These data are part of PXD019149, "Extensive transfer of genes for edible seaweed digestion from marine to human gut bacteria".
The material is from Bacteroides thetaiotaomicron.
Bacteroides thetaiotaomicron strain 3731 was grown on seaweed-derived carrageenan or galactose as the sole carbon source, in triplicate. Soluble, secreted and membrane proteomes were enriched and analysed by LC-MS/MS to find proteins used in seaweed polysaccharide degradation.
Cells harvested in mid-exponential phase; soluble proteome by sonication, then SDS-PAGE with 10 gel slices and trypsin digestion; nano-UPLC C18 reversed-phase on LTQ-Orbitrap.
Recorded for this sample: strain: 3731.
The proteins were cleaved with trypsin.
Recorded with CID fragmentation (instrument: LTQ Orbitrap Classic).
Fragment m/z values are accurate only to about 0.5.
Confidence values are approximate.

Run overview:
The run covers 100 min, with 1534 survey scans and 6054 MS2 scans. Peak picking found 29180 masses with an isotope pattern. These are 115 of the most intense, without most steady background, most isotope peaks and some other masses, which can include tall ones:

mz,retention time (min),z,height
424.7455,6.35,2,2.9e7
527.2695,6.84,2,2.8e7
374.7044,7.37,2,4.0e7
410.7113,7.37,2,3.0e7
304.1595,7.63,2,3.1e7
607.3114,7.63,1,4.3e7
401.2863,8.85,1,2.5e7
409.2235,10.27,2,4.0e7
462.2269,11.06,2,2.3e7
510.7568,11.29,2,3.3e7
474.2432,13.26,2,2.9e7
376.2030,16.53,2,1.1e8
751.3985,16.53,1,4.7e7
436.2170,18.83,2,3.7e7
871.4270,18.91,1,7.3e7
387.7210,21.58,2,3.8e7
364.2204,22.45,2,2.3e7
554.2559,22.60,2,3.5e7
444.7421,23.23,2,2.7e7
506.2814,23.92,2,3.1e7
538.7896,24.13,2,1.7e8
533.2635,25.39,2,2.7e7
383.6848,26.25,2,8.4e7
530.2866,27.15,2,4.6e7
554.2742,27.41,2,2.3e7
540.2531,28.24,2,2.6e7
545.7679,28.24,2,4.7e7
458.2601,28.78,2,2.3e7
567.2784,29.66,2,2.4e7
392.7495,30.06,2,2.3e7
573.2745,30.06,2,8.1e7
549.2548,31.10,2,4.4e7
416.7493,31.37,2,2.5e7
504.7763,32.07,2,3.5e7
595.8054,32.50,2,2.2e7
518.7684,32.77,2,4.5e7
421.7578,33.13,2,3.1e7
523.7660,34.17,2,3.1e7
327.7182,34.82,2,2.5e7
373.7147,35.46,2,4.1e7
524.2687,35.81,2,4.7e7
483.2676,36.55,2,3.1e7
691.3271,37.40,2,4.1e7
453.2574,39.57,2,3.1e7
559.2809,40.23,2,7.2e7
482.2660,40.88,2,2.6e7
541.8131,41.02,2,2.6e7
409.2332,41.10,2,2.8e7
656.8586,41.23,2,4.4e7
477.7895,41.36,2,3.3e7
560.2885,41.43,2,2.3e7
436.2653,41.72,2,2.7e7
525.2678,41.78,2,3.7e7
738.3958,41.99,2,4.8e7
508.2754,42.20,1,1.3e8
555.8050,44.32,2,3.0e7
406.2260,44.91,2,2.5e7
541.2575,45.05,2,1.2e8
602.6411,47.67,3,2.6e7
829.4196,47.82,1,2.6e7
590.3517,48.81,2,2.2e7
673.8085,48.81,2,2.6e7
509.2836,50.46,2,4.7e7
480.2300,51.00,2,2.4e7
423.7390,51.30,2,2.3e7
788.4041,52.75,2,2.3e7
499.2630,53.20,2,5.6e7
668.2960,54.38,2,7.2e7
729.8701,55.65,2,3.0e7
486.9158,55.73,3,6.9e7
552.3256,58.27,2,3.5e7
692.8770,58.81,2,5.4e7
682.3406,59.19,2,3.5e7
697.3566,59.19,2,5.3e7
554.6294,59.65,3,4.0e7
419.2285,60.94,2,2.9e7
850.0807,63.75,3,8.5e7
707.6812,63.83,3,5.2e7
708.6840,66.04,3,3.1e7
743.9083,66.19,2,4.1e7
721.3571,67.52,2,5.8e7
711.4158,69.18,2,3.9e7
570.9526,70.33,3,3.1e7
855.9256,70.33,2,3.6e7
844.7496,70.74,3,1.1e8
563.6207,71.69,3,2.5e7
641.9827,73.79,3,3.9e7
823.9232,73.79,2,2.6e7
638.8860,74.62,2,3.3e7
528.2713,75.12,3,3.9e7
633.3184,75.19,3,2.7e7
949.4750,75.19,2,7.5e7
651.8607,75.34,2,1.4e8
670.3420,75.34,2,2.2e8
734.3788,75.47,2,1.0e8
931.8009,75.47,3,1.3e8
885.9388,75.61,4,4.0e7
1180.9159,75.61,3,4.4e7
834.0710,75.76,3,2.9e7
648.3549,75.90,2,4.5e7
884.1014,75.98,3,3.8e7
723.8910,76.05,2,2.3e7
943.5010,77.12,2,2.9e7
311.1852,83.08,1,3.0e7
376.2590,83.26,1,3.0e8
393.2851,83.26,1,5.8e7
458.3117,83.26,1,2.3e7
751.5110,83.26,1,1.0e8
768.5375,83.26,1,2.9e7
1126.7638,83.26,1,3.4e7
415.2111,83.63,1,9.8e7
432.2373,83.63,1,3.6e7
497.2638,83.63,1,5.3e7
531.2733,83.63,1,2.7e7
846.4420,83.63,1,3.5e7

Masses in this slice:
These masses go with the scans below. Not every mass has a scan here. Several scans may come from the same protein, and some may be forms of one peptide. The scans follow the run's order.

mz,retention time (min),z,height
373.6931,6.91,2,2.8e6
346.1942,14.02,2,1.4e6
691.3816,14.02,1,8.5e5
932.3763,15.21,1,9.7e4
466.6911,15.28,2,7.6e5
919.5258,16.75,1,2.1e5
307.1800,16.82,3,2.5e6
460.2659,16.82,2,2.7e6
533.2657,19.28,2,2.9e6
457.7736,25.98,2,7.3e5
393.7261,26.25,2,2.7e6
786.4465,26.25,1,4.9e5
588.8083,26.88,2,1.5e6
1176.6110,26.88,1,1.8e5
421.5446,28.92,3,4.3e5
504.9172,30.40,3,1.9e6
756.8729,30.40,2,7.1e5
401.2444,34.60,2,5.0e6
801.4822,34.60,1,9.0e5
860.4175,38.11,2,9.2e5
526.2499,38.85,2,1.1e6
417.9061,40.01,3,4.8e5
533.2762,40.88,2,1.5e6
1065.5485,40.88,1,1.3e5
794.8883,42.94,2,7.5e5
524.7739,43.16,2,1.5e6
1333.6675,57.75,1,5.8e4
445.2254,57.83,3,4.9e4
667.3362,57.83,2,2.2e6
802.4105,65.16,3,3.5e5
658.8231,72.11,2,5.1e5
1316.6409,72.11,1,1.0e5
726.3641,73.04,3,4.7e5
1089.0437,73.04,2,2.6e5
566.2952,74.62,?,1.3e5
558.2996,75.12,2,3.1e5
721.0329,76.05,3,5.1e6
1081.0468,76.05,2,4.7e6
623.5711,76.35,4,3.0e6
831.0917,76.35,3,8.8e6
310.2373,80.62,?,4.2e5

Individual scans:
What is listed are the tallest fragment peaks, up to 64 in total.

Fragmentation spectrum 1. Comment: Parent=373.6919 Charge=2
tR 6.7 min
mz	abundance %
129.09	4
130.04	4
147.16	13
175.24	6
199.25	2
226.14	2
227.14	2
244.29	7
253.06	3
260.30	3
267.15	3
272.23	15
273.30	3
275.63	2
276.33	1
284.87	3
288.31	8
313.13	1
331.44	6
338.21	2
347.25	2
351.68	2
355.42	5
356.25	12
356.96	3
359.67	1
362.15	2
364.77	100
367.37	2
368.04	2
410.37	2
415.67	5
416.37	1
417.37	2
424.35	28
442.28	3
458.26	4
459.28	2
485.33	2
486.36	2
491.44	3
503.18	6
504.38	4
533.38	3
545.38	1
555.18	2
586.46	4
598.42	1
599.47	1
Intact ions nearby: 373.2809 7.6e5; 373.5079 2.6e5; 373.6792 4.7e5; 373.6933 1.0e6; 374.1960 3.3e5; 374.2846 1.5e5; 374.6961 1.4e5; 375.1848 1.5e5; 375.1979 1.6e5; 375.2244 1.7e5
Possible sequences: not identified

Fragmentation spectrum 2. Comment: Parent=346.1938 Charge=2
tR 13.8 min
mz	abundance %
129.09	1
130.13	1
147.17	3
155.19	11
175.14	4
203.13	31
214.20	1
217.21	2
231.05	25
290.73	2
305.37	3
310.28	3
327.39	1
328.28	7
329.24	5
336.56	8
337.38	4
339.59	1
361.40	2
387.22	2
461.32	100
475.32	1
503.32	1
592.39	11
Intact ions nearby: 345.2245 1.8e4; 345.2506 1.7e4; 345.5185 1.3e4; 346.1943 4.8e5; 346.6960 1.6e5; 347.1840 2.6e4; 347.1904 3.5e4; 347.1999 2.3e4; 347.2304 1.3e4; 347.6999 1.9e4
Possible sequences: {"VMGVASK": "high"}
From: GatB/YqeY domain-containing protein (GAN75_21220, A0A7J5JL59)
Assignments:
y1	147.17
y3	305.37
y5	461.32
y6	592.39
a2	203.13
b2 or y5²⁺	231.05

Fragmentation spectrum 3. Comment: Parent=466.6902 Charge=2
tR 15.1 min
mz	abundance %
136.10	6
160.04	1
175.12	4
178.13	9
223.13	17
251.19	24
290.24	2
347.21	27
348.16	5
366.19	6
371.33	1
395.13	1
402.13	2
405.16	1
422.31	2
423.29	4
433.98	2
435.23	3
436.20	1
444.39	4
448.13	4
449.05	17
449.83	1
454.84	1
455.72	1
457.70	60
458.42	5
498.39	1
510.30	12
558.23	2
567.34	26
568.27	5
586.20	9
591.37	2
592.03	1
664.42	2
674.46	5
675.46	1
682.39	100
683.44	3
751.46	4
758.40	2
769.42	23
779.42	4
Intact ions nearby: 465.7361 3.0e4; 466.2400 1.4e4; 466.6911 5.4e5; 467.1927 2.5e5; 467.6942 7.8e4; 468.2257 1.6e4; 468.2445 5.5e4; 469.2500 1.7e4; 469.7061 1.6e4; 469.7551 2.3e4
Possible sequences: {"YSDGYGDR": "high"}
From: PspC domain-containing protein (DW780_15400, A0A414HKL0)
Assignments:
y1	175.12
y2	290.24
y3	347.21
y4	510.30
y5	567.34
y6	682.39
y7	769.42
b2	251.19
b3	366.19
b4	423.29
b5	586.20
b7	758.40
y6-H2O	664.42
y7-H2O	751.46
a2	223.13
a5	558.23
parent-H2O²⁺	457.70
y6 13C	683.44

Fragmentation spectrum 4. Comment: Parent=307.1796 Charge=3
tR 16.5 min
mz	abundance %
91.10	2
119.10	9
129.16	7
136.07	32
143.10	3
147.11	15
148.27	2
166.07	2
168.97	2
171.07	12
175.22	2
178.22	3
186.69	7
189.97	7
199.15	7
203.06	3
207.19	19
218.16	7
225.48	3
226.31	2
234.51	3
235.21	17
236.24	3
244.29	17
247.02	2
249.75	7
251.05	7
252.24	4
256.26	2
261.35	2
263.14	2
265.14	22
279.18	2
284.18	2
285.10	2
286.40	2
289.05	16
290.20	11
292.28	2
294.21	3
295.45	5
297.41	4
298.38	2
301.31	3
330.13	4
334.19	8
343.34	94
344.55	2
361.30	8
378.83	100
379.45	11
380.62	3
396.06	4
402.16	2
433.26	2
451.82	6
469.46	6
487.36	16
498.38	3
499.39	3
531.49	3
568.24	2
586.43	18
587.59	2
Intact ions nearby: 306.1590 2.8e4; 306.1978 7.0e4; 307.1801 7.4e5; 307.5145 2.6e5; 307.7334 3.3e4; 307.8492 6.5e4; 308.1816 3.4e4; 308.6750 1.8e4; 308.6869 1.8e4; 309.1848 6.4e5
Possible sequences: {"YAVVDKPK": "high"}
From: Fumarate reductase (BatF92_43250, A0A0P0ENZ9)
Assignments:
y1	147.11
y4	487.36
y5	586.43
y6²⁺	343.34
y7²⁺	378.83
b2	235.21
b3	334.19
b4	433.26
y1-H2O	129.16
a2	207.19
y2 or y4²⁺	244.29
imm. Y	136.07
y5 13C	587.59

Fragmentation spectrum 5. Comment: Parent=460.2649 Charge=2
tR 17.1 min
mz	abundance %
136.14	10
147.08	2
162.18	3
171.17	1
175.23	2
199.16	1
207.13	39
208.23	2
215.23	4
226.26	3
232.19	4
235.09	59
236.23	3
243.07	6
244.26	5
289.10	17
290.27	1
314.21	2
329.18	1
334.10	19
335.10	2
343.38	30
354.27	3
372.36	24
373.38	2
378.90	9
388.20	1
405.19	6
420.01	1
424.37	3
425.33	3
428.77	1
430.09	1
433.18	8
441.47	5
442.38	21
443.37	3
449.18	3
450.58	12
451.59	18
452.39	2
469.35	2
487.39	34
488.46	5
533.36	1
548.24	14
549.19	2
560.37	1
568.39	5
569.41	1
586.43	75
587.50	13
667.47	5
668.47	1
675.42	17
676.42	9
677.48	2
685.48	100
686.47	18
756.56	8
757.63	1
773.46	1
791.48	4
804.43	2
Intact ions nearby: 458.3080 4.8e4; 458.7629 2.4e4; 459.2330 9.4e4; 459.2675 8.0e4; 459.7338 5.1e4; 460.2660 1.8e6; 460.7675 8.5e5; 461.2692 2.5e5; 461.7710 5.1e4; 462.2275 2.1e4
The same neutral mass as scan 4, at another charge. The peaks in common include that scan's b2, b3, b4, y4, y5, y6²⁺ and y7²⁺.
Possible sequences: {"YAVVDKPK": "high"}
From: Fumarate reductase (BatF92_43250, A0A0P0ENZ9)
Assignments:
y3	372.36
y4	487.39
y5	586.43
y6	685.48
y6²⁺	343.38
y7	756.56
y7²⁺	378.90
b2	235.09
b3	334.10
b4	433.18
b5	548.24
b7	773.46
y2-H2O	226.26
y3-H2O	354.27
y4-H2O	469.35
y5-H2O	568.39
y6-H2O	667.47
a2	207.13
parent-H2O²⁺	451.59
y3 13C	373.38
y4 13C	488.46
b5 13C	549.19
y5 13C	587.50
y6 13C	686.47
y7 13C	757.63

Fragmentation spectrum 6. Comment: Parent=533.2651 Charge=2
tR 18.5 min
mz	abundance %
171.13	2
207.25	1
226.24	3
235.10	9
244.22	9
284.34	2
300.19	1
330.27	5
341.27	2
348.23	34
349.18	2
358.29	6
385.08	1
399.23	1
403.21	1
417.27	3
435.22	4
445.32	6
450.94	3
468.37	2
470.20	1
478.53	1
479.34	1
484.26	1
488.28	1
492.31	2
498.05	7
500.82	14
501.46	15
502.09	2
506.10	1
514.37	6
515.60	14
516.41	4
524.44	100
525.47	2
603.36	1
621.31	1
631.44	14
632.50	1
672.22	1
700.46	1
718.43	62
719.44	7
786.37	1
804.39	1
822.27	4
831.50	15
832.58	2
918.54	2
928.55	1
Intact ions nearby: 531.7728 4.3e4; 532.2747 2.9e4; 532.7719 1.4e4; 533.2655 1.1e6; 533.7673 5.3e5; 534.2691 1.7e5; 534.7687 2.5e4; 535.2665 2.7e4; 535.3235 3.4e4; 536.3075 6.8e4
Possible sequences: unassigned

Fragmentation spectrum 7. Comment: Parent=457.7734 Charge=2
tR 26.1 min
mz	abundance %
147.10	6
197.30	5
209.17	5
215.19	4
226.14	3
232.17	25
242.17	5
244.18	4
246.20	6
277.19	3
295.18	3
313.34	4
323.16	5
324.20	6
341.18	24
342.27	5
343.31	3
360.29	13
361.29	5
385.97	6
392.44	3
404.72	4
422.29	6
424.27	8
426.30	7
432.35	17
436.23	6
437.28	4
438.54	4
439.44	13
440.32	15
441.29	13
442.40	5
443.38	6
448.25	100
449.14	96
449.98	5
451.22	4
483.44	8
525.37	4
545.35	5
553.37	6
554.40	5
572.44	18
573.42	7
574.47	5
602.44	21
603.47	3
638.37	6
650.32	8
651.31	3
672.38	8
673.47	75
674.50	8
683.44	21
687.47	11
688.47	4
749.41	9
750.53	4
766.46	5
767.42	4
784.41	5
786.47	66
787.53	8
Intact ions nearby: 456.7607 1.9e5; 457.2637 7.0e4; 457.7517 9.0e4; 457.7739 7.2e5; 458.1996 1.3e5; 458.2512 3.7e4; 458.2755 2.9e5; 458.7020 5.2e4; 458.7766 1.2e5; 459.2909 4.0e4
Possible sequences: {"KLAGLAEGR": "high"}
From: GatB/YqeY domain-containing protein (GAN75_21220, A0A7J5JL59)
Assignments:
y2	232.17
y3	361.29
y4	432.35
y5	545.35
y6	602.44
y7	673.47
y8	786.47
b3	313.34
b5	483.44
b7	683.44
y2-NH3	215.19
y6 13C	603.47
y7 13C	674.50
y8 13C	787.53

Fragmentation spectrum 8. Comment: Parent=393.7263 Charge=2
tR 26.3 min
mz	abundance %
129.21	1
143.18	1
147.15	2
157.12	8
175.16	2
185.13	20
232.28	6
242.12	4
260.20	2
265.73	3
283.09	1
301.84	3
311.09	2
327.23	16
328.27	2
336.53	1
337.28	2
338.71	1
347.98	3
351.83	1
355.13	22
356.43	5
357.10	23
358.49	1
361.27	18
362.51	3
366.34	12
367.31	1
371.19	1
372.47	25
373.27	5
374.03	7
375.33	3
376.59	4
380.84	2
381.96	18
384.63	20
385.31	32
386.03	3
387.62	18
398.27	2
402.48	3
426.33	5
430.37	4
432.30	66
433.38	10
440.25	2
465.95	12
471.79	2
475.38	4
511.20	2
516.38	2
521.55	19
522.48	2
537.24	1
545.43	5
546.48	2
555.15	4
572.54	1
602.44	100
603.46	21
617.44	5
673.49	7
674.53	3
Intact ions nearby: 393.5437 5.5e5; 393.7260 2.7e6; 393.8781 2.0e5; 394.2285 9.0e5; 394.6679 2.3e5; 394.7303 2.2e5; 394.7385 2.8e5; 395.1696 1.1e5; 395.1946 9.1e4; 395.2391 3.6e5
Against scan 7, this peptide measures about 128.09 Da lighter. Shared peaks include that scan's y2, y3, y4, y5, y6 and y7. Shifted by that mass: that scan's b3 to 185.13 (b2 here).
Possible sequences: {"LAGLAEGR": "high"}
From: GatB/YqeY domain-containing protein (GAN75_21220, A0A7J5JL59)
Assignments:
y2	232.28
y3	361.27
y4	432.30
y5	545.43
y6	602.44
y6²⁺	301.84
y7	673.49
b2	185.13
b5	426.33
a2 or y1-H2O	157.12
parent-H2O²⁺	384.63
y4 13C	433.38
y5 13C	546.48
y6 13C	603.46
y7 13C	674.53

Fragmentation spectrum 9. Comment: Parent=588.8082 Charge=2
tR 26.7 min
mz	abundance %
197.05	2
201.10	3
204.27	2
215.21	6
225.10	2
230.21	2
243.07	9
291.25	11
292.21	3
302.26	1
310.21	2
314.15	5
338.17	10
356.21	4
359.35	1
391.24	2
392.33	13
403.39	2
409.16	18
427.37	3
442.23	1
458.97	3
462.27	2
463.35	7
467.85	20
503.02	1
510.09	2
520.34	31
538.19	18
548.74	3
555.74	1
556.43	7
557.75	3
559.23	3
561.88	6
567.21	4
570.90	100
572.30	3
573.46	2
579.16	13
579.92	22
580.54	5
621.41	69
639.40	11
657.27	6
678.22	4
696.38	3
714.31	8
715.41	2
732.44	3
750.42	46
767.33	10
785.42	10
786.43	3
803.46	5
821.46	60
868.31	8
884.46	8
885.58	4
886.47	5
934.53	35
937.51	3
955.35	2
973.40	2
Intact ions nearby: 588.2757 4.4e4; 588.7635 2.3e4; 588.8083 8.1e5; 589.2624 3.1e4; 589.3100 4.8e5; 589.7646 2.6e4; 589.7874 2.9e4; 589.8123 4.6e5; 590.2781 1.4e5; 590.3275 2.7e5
Possible sequences: {"EIIAETGATSGK": "high"}
From: GatB/YqeY domain-containing protein (GAN75_21220, A0A7J5JL59)
Assignments:
y2	204.27
y3	291.25
y4	392.33
y5	463.35
y6	520.34
y7	621.41
y8	750.42
y9	821.46
y10	934.53
y10²⁺	467.85
b2	243.07
b3	356.21
b4	427.37
b5	556.43
b6	657.27
b7	714.31
b8	785.42
b9	886.47
y8-H2O	732.44
y9-H2O	803.46
b2-H2O	225.10
b3-H2O	338.17
b4-H2O	409.16
b6-H2O	639.40
b7-H2O	696.38
b8-H2O	767.33
a2	215.21
parent-H2O²⁺	579.92
b7 13C	715.41
b8 13C	786.43

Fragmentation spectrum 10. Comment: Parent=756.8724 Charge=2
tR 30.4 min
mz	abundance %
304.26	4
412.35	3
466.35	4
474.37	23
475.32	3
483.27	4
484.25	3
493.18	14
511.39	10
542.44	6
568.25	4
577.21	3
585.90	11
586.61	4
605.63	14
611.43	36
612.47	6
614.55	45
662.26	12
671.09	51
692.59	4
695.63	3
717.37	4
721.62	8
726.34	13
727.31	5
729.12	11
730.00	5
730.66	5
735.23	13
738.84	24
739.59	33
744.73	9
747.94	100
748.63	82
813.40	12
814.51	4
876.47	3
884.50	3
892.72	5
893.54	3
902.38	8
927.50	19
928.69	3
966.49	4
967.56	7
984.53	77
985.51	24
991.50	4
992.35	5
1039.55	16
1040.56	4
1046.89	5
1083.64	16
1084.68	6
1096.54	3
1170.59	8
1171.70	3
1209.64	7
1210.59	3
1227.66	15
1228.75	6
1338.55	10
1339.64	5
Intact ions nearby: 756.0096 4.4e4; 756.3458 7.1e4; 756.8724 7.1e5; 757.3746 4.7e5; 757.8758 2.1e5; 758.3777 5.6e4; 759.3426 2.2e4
Possible sequences: {"ATIGSVGNSDHGLER": "high"}
From: Large ribosomal subunit protein uL2 (rplB, Q8A479)
Assignments:
y2	304.26
y4	474.37
y5	611.43
y6	726.34
y7	813.40
y8	927.50
y9	984.53
y9²⁺	493.18
y10	1083.64
y10²⁺	542.44
y11	1170.59
y11²⁺	585.90
y12	1227.66
y12²⁺	614.55
y13²⁺	671.09
y14²⁺	721.62
b10	902.38
b11	1039.55
b12	1096.54
b14	1338.55
y9-H2O	966.49
y9-NH3	967.56
b5-H2O	412.35
b6-H2O	511.39
b10-H2O	884.50
b13²⁺ or y12-H2O²⁺	605.63
parent-H2O²⁺	747.94
y4 13C	475.32
y5 13C	612.47
y6 13C	727.31
y7 13C	814.51
y8 13C	928.69
y9 13C	985.51
b11 13C	1040.56
y10 13C	1084.68
y11 13C	1171.70
y12 13C	1228.75
b14 13C	1339.64

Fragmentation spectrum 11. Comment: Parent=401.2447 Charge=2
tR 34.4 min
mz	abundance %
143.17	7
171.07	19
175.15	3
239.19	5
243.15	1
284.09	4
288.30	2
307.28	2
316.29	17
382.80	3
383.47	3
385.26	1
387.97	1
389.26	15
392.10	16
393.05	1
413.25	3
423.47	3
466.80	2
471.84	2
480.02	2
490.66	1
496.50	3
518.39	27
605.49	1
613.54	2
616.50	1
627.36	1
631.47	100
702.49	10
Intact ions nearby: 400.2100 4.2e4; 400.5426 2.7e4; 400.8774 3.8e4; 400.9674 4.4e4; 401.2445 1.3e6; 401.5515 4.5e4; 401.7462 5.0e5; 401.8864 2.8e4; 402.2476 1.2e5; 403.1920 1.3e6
Possible sequences: {"VALETLR": "high"}
From: GatB/YqeY domain-containing protein (GAN75_21220, A0A7J5JL59)
Assignments:
y1	175.15
y2	288.30
y3	389.26
y4	518.39
y5	631.47
y5²⁺	316.29
y6	702.49
b2	171.07
b3	284.09
b4	413.25
b6	627.36
y5-H2O	613.54
b5-H2O	496.50
a2	143.17
parent-H2O²⁺	392.10

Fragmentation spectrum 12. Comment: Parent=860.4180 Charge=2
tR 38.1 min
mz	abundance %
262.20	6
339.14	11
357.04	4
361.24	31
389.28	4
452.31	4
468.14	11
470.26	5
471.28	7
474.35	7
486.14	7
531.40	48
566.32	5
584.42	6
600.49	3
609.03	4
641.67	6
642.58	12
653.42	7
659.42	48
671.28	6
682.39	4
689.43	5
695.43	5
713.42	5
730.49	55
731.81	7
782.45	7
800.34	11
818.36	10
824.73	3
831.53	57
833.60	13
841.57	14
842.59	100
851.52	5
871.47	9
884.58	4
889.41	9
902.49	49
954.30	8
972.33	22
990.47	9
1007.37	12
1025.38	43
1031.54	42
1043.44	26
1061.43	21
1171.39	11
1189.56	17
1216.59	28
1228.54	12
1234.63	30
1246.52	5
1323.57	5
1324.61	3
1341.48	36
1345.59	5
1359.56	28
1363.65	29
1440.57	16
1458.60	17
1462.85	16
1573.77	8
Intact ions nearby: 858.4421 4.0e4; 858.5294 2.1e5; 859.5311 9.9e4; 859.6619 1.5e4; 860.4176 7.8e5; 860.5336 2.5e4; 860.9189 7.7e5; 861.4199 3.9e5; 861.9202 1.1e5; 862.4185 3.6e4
Possible sequences: {"EQDQQ[+0.9840]MGAATKAALEK": "very low", "EQDQ[+0.9840]QMGATAKAALEK": "very low", "EQDQ[+0.9840]QMGAATKAALEK": "very low"}
From: Glucosaminidase domain-containing protein (KQP59_10650, A0A6I7MMA4), if the peptide is right
Assignments, taking the likeliest candidate:
y3	389.28
y5	531.40
y6	659.42
y8	831.53
y9	902.49
y14	1462.85
y14²⁺	731.81
b7	818.36
b8	889.41
b10	1061.43
b11	1189.56
y9-H2O	884.58
y10-H2O²⁺	471.28
b7-H2O	800.34
b8-H2O	871.47
b10-H2O	1043.44
parent-H2O²⁺	851.52

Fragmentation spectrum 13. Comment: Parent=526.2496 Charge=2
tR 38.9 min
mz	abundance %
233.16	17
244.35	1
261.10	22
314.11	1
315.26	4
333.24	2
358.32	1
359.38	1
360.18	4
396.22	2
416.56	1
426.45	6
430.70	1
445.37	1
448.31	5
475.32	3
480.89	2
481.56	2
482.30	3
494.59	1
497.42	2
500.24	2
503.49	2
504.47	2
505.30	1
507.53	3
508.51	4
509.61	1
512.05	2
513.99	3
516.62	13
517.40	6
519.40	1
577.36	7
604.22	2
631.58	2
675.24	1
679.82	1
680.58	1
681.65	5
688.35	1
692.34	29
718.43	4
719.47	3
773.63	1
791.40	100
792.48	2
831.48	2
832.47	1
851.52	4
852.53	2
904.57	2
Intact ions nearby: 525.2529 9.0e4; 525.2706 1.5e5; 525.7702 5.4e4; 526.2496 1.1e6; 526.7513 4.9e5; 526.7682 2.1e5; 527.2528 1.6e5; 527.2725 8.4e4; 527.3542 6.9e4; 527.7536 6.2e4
Possible sequences: {"FLVDEN[+0.9840]GEK": "high"}
From: DUF4177 domain-containing protein (GAN91_24110, A0A6A2JU51)
Assignments:
y3	333.24
y4	448.31
y5	577.36
y6	692.34
y7	791.40
y8	904.57
b2	261.10
b3	360.18
b4	475.32
y3-H2O	315.26
a2	233.16
y7 13C	792.48

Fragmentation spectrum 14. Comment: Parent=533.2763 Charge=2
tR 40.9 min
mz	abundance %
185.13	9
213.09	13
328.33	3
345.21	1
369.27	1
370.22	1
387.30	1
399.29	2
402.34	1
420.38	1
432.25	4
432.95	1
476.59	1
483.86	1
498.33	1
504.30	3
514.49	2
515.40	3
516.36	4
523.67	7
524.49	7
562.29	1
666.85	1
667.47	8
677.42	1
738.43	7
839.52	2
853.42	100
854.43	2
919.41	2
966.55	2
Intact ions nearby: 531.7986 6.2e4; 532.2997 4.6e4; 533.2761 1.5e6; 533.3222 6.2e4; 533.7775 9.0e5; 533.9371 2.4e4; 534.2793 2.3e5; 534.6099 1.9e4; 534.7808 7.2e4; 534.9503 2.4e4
Possible sequences: {"VIDAYDIEK": "high"}
From: Uncharacterized protein (DW780_08315, A0A0P0FFB5)
Assignments:
y4	504.30
y5	667.47
y6	738.43
y7	853.42
b2	213.09
b3	328.33
b4	399.29
b5	562.29
b8	919.41
a2	185.13
parent-H2O²⁺	524.49
y7 13C	854.43

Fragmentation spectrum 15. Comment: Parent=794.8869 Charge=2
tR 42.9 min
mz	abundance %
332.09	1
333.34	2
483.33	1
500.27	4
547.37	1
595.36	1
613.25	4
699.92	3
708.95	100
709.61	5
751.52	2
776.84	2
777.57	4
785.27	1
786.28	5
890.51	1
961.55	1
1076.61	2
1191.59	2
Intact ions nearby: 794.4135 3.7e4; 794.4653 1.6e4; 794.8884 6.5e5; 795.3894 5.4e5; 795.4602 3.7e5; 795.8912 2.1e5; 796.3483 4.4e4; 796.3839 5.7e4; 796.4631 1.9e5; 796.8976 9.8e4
Possible sequences: {"TAPGAN[+0.9840]DTLTDEAALK": "fairly high"}
From: GatB/YqeY domain-containing protein (GAN75_21220, A0A7J5JL59)
Assignments:
y11	1191.59
y14²⁺	708.95
y14-H2O²⁺	699.92

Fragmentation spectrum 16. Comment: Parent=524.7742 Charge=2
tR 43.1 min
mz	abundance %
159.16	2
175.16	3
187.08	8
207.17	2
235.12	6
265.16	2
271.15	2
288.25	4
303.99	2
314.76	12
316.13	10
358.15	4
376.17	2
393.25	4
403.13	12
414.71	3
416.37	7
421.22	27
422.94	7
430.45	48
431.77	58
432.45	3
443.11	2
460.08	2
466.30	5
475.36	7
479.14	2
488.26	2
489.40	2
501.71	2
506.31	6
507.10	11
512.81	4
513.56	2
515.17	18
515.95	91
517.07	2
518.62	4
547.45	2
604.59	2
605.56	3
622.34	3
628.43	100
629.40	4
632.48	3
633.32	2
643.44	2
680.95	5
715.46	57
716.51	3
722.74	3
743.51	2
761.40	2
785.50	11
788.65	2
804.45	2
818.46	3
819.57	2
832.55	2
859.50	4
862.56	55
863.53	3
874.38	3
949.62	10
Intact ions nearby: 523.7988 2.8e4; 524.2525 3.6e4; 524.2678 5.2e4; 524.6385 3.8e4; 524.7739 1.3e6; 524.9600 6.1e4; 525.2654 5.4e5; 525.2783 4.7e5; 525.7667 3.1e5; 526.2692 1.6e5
Possible sequences: {"VSFSPDQIR": "high"}
From: Large ribosomal subunit protein uL1 (rplA, Q8A466)
Assignments:
y1	175.16
y2	288.25
y3	416.37
y5	628.43
y5²⁺	314.76
y6	715.46
y7	862.56
y7²⁺	431.77
y8	949.62
y8²⁺	475.36
b2	187.08
b4	421.22
b6	633.32
b7	761.40
b8	874.38
b3-H2O	316.13
b4-H2O	403.13
a2	159.16
a4	393.25
parent-H2O²⁺	515.95
y5 13C	629.40
y6 13C	716.51
y7 13C	863.53

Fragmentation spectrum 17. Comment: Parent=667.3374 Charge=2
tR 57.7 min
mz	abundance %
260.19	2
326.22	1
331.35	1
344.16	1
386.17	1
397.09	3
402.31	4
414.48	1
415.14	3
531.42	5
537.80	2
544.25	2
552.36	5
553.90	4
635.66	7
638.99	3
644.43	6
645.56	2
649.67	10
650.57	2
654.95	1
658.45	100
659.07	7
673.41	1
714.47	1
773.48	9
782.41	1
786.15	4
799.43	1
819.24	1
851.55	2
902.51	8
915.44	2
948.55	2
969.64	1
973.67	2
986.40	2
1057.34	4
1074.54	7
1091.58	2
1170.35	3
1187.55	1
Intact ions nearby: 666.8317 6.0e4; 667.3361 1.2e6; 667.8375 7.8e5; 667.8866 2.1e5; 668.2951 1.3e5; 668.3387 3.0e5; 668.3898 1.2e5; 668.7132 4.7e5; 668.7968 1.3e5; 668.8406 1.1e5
Possible sequences: {"QMTAEELEAALK": "high"}
From: GatB/YqeY domain-containing protein (GAN75_21220, A0A7J5JL59)
Assignments:
y4	402.31
y5	531.42
y6	644.43
y7	773.48
y8	902.51
y9	973.67
b3-NH3	344.16
b4-NH3	415.14
b5-NH3	544.25
b9-NH3	986.40
b10-NH3	1057.34
parent-H2O²⁺	658.45
y6 13C	645.56

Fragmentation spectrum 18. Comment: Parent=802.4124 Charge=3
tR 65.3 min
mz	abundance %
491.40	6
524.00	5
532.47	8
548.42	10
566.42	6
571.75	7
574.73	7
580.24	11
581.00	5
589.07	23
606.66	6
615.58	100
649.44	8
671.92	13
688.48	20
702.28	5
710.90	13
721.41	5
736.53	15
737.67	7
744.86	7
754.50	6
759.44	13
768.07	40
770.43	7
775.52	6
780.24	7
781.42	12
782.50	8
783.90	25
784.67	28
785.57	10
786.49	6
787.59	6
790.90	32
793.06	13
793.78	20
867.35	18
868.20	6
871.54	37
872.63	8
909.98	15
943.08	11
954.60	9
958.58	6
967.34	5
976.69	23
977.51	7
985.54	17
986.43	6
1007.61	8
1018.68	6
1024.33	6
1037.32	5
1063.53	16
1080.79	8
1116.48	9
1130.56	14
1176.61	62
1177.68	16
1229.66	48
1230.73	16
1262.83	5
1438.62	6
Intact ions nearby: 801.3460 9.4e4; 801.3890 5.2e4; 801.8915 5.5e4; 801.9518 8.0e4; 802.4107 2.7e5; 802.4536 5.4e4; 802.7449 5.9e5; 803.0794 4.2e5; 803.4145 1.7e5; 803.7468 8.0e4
Possible sequences: {"LDHQNLNEVLPFNPTAENIAR": "high"}
From: 6-carboxy-5,6,7,8-tetrahydropterin synthase (queD, A0A174NFE1)
Assignments:
y8	871.54
y9	985.54
y11	1229.66
y11²⁺	615.58
y12²⁺	671.92
b9	1063.53
b9²⁺	532.47
b10	1176.61
b10²⁺	589.07
b12²⁺	710.90
b13²⁺	768.07
b15²⁺	867.35
b20²⁺	1116.48
y8 13C	872.63
y9 13C	986.43
b10 13C	1177.68
y11 13C	1230.73

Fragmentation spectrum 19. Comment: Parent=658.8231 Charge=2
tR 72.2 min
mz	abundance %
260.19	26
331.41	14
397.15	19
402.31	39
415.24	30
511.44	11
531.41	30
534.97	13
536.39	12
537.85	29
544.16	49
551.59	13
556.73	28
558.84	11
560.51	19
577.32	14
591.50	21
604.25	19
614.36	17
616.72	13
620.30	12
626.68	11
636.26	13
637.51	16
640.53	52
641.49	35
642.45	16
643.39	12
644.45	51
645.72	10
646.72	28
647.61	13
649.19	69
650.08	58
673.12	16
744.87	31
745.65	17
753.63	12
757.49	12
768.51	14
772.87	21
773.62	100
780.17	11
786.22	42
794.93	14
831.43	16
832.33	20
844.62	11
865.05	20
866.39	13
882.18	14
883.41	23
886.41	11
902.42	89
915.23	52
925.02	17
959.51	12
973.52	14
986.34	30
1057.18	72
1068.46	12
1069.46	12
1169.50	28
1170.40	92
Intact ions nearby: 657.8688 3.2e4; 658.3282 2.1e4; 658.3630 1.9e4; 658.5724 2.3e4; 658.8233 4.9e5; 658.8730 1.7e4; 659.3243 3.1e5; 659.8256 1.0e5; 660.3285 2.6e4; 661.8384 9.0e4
Relative to scan 17, this peptide measures about 17.03 Da lighter. Recurring here: that scan's y4, y5, y6, y7, y8 and y9.
Possible sequences: {"[-17.0265]-QMTAEELEAALK": "high"}
From: GatB/YqeY domain-containing protein (GAN75_21220, A0A7J5JL59)
Assignments:
y2	260.19
y3	331.41
y4	402.31
y5	531.41
y6	644.45
y7	773.62
y8	902.42
y9	973.52
y10²⁺	537.85
b4	415.24
b5	544.16
b6	673.12
b7	786.22
b8	915.23
b9	986.34
b10	1057.18
b11	1170.40
b4-H2O	397.15

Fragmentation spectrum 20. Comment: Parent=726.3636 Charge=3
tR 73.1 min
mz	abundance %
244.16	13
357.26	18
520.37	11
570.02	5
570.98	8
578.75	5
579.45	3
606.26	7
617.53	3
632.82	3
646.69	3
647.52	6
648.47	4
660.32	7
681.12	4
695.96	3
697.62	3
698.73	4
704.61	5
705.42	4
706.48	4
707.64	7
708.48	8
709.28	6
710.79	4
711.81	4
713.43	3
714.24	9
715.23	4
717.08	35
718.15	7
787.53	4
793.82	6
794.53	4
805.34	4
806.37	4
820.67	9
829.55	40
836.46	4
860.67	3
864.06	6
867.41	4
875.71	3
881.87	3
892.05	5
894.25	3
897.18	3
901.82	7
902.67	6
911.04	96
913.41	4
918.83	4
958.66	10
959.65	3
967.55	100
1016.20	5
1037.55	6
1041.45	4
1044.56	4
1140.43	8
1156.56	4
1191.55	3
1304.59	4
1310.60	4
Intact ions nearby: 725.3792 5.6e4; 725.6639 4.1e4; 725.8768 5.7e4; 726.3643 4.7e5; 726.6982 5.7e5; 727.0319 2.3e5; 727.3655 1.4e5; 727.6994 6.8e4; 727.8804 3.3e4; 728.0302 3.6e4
Possible sequences: {"QDLADGELAQVAVM[+15.9949]EAYLPK": "fairly high"}
From: GatB/YqeY domain-containing protein (GAN75_21220, A0A7J5JL59)
Assignments:
y2	244.16
y3	357.26
y4	520.37
y7	867.41
y9	1037.55
y11²⁺	632.82
b9	913.41
b10	1041.45
b11²⁺	570.98
b13	1310.60
b16²⁺	829.55
b16-H2O²⁺	820.67
b17²⁺ or y17²⁺	911.04
b18-H2O²⁺ or y18-H2O²⁺	958.66
y18²⁺ or b18²⁺	967.55

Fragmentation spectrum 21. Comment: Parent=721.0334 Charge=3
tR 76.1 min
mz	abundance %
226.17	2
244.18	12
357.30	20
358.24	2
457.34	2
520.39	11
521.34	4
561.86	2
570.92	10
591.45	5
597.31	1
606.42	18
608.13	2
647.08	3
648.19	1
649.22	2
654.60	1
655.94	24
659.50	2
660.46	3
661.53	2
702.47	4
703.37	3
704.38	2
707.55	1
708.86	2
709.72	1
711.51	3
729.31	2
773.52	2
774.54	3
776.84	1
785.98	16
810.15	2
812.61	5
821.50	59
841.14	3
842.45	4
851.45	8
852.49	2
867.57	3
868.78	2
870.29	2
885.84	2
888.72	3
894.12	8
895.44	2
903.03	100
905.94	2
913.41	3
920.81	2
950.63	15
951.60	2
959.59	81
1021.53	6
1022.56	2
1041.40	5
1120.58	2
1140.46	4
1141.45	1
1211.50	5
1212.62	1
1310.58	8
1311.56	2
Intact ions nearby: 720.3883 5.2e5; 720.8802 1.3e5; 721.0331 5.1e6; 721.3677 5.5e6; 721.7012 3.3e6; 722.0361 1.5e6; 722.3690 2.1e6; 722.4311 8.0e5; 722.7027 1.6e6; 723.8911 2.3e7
Against scan 20, this peptide measures about 15.99 Da lighter. Recurring here: scan 20's b9, b10, b11²⁺, b13, y3 and y4. Moved by the same mass, divided by the ion's charge: that scan's b16²⁺ to 821.50, y7 to 851.45, y9 to 1021.53.
Possible sequences: {"QDLADGELAQVAVMEAYLPK": "high"}
From: GatB/YqeY domain-containing protein (GAN75_21220, A0A7J5JL59)
Assignments:
y3	357.30
y4	520.39
y5	591.45
y7	851.45
y9	1021.53
y10	1120.58
y12²⁺	660.46
y15²⁺	810.15
y16²⁺	867.57
b8	842.45
b9	913.41
b10	1041.40
b11	1140.46
b11²⁺	570.92
b12	1211.50
b12²⁺	606.42
b13	1310.58
b13²⁺	655.94
b15²⁺	785.98
b16²⁺	821.50
y6-H2O	702.47
b13-H2O²⁺	647.08
b16-H2O²⁺	812.61
y2 or b2	244.18
b17-H2O²⁺ or y17-H2O²⁺	894.12
y17²⁺ or b17²⁺	903.03
y8 or b18-H2O²⁺	950.63
y18²⁺ or b18²⁺	959.59
y3 13C	358.24
y7 13C	852.49
y9 13C	1022.56
b11 13C	1141.45
b12 13C	1212.62
b13 13C	1311.56

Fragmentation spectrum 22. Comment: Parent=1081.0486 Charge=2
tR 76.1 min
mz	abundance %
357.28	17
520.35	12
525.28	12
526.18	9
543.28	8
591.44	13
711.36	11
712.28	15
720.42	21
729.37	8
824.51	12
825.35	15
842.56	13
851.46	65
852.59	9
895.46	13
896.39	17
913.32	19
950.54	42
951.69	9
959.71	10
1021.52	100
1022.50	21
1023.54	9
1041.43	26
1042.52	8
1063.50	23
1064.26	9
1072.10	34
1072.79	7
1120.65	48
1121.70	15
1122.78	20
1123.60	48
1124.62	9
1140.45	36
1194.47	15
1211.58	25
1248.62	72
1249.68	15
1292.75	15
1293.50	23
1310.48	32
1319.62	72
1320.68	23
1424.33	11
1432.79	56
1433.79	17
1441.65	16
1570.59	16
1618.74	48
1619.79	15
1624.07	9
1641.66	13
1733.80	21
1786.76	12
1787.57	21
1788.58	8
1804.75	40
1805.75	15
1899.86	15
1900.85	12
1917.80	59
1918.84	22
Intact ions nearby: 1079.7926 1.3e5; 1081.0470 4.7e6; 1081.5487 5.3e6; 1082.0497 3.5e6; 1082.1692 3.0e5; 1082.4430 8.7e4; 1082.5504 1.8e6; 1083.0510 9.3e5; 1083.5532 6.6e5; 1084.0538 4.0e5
The same neutral mass as scan 21, in a different charge state and at about the same time. The peaks in common include that scan's b12, b13, y3, y4, y5, y7, y9 and y10.
Possible sequences: {"QDLADGELAQVAVMEAYLPK": "fairly high"}
From: GatB/YqeY domain-containing protein (GAN75_21220, A0A7J5JL59)
Assignments:
y3	357.28
y4	520.35
y5	591.44
y6	720.42
y7	851.46
y8	950.54
y9	1021.52
y10	1120.65
y11	1248.62
y12	1319.62
y13	1432.79
y15	1618.74
y16	1733.80
y18²⁺	959.71
b5	543.28
b7	729.37
b8	842.56
b9	913.32
b10	1041.43
b11	1140.45
b12	1211.58
b13	1310.48
b14	1441.65
b15	1570.59
b16	1641.66
b5-H2O	525.28
b7-H2O	711.36
b7-NH3	712.28
b8-H2O	824.51
b8-NH3	825.35
b9-H2O	895.46
b9-NH3	896.39
b12-NH3	1194.47
b13-NH3	1293.50
b17-H2O or y17-H2O	1786.76
y17 or b17	1804.75
b18-H2O or y18-H2O	1899.86
y18 or b18	1917.80
parent-H2O²⁺	1072.10
parent-NH3²⁺	1072.79
y7 13C	852.59
y8 13C	951.69
y9 13C	1022.50
b10 13C	1042.52
y10 13C	1121.70
y11 13C	1249.68
y12 13C	1320.68
y13 13C	1433.79
y15 13C	1619.79

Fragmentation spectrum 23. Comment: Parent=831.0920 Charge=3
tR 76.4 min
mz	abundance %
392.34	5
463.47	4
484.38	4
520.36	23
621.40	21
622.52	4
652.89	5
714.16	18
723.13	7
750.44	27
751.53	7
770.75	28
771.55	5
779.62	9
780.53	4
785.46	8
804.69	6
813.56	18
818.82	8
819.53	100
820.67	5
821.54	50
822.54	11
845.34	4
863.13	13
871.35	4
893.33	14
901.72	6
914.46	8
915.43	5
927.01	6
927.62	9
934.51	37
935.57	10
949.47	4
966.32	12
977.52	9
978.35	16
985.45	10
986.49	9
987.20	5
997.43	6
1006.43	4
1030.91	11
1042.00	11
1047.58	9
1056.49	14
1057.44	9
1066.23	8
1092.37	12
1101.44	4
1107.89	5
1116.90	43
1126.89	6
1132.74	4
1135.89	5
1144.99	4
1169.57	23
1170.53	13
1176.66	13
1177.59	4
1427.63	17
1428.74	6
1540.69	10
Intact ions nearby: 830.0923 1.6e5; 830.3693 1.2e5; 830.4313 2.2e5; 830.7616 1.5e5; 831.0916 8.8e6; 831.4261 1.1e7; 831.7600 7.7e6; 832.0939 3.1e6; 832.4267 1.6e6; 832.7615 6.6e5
Relative to scan 9, this peptide measures about 1314.65 Da heavier. Shared peaks include that scan's y4, y6, y7, y8, y9 and y10.
Possible sequences: {"QMTAEELEAALKEIIAETGATSGK": "high"}
From: GatB/YqeY domain-containing protein (GAN75_21220, A0A7J5JL59)
Assignments:
y4	392.34
y6	520.36
y7	621.40
y8	750.44
y9	821.54
y10	934.51
y11	1047.58
y12	1176.66
y13²⁺	652.89
y18²⁺	901.72
y19²⁺	966.32
y20²⁺	1030.91
y21²⁺	1066.23
y22²⁺	1116.90
b13²⁺	723.13
b14²⁺	779.62
b7-H2O	785.46
b8-H2O	914.46
b9-H2O	985.45
b10-H2O	1056.49
b11-H2O	1169.57
b13-H2O²⁺	714.16
b17-H2O²⁺	927.01
b18-H2O²⁺	977.52
b21-H2O²⁺	1092.37
y7 13C	622.52
y8 13C	751.53
y9 13C	822.54
y10 13C	935.57
b10-H2O 13C	1057.44
b11-H2O 13C	1170.53
y12 13C	1177.59

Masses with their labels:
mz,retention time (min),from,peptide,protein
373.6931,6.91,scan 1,no label,-
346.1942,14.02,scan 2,VMGVASK,GatB/YqeY domain-containing protein (A0A7J5JL59)
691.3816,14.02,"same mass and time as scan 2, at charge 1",VMGVASK,GatB/YqeY domain-containing protein (A0A7J5JL59)
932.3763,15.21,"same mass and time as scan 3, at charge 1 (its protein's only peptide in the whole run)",YSDGYGDR,PspC domain-containing protein (A0A414HKL0) (rests on one peptide)
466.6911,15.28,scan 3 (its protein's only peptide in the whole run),YSDGYGDR,PspC domain-containing protein (A0A414HKL0) (rests on one peptide)
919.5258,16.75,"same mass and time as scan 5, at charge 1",YAVVDKPK,Fumarate reductase (A0A0P0ENZ9)
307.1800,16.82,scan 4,YAVVDKPK,Fumarate reductase (A0A0P0ENZ9)
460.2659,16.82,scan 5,YAVVDKPK,Fumarate reductase (A0A0P0ENZ9)
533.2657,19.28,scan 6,no label,-
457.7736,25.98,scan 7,KLAGLAEGR,GatB/YqeY domain-containing protein (A0A7J5JL59)
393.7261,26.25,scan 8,LAGLAEGR,GatB/YqeY domain-containing protein (A0A7J5JL59)
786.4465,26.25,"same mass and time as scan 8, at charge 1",LAGLAEGR,GatB/YqeY domain-containing protein (A0A7J5JL59)
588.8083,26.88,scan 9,EIIAETGATSGK,GatB/YqeY domain-containing protein (A0A7J5JL59)
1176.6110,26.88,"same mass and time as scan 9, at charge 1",EIIAETGATSGK,GatB/YqeY domain-containing protein (A0A7J5JL59)
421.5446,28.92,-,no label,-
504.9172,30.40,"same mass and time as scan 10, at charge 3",ATIGSVGNSDHGLER,rplB
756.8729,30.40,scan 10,ATIGSVGNSDHGLER,rplB
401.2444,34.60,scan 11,VALETLR,GatB/YqeY domain-containing protein (A0A7J5JL59)
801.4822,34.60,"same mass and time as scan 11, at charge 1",VALETLR,GatB/YqeY domain-containing protein (A0A7J5JL59)
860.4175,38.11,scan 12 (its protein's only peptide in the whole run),EQDQQ[+0.9840]MGAATKAALEK (only a guess),"Glucosaminidase domain-containing protein (A0A6I7MMA4), if the peptide is right (rests on one peptide)"
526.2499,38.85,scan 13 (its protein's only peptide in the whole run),FLVDEN[+0.9840]GEK,DUF4177 domain-containing protein (A0A6A2JU51) (rests on one peptide)
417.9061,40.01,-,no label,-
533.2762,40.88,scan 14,VIDAYDIEK,Uncharacterized protein (A0A0P0FFB5)
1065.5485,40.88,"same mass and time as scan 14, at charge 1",VIDAYDIEK,Uncharacterized protein (A0A0P0FFB5)
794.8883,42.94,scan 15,TAPGAN[+0.9840]DTLTDEAALK,GatB/YqeY domain-containing protein (A0A7J5JL59)
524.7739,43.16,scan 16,VSFSPDQIR,rplA
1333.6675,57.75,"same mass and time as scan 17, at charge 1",QMTAEELEAALK,GatB/YqeY domain-containing protein (A0A7J5JL59)
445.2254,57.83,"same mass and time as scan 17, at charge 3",QMTAEELEAALK,GatB/YqeY domain-containing protein (A0A7J5JL59)
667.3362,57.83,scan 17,QMTAEELEAALK,GatB/YqeY domain-containing protein (A0A7J5JL59)
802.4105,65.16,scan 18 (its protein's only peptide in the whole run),LDHQNLNEVLPFNPTAENIAR,queD (rests on one peptide)
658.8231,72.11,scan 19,[-17.0265]-QMTAEELEAALK,GatB/YqeY domain-containing protein (A0A7J5JL59)
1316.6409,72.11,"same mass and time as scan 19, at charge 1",[-17.0265]-QMTAEELEAALK,GatB/YqeY domain-containing protein (A0A7J5JL59)
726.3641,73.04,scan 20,QDLADGELAQVAVM[+15.9949]EAYLPK,GatB/YqeY domain-containing protein (A0A7J5JL59)
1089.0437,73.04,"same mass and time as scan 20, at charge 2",QDLADGELAQVAVM[+15.9949]EAYLPK,GatB/YqeY domain-containing protein (A0A7J5JL59)
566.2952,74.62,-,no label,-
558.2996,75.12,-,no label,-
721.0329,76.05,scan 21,QDLADGELAQVAVMEAYLPK,GatB/YqeY domain-containing protein (A0A7J5JL59)
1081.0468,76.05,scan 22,QDLADGELAQVAVMEAYLPK,GatB/YqeY domain-containing protein (A0A7J5JL59)
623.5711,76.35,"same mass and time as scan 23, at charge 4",QMTAEELEAALKEIIAETGATSGK,GatB/YqeY domain-containing protein (A0A7J5JL59)
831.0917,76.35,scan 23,QMTAEELEAALKEIIAETGATSGK,GatB/YqeY domain-containing protein (A0A7J5JL59)
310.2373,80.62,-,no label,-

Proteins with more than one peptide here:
- Scans 2, 7, 8, 9, 11, 15, 17, 19, 20, 21, 22 and 23: 9 peptides of GatB/YqeY domain-containing protein (GAN75_21220, A0A7J5JL59). These scans cover residues 21-27, 38-53, 75-118 and 123-138 of its 149 residues.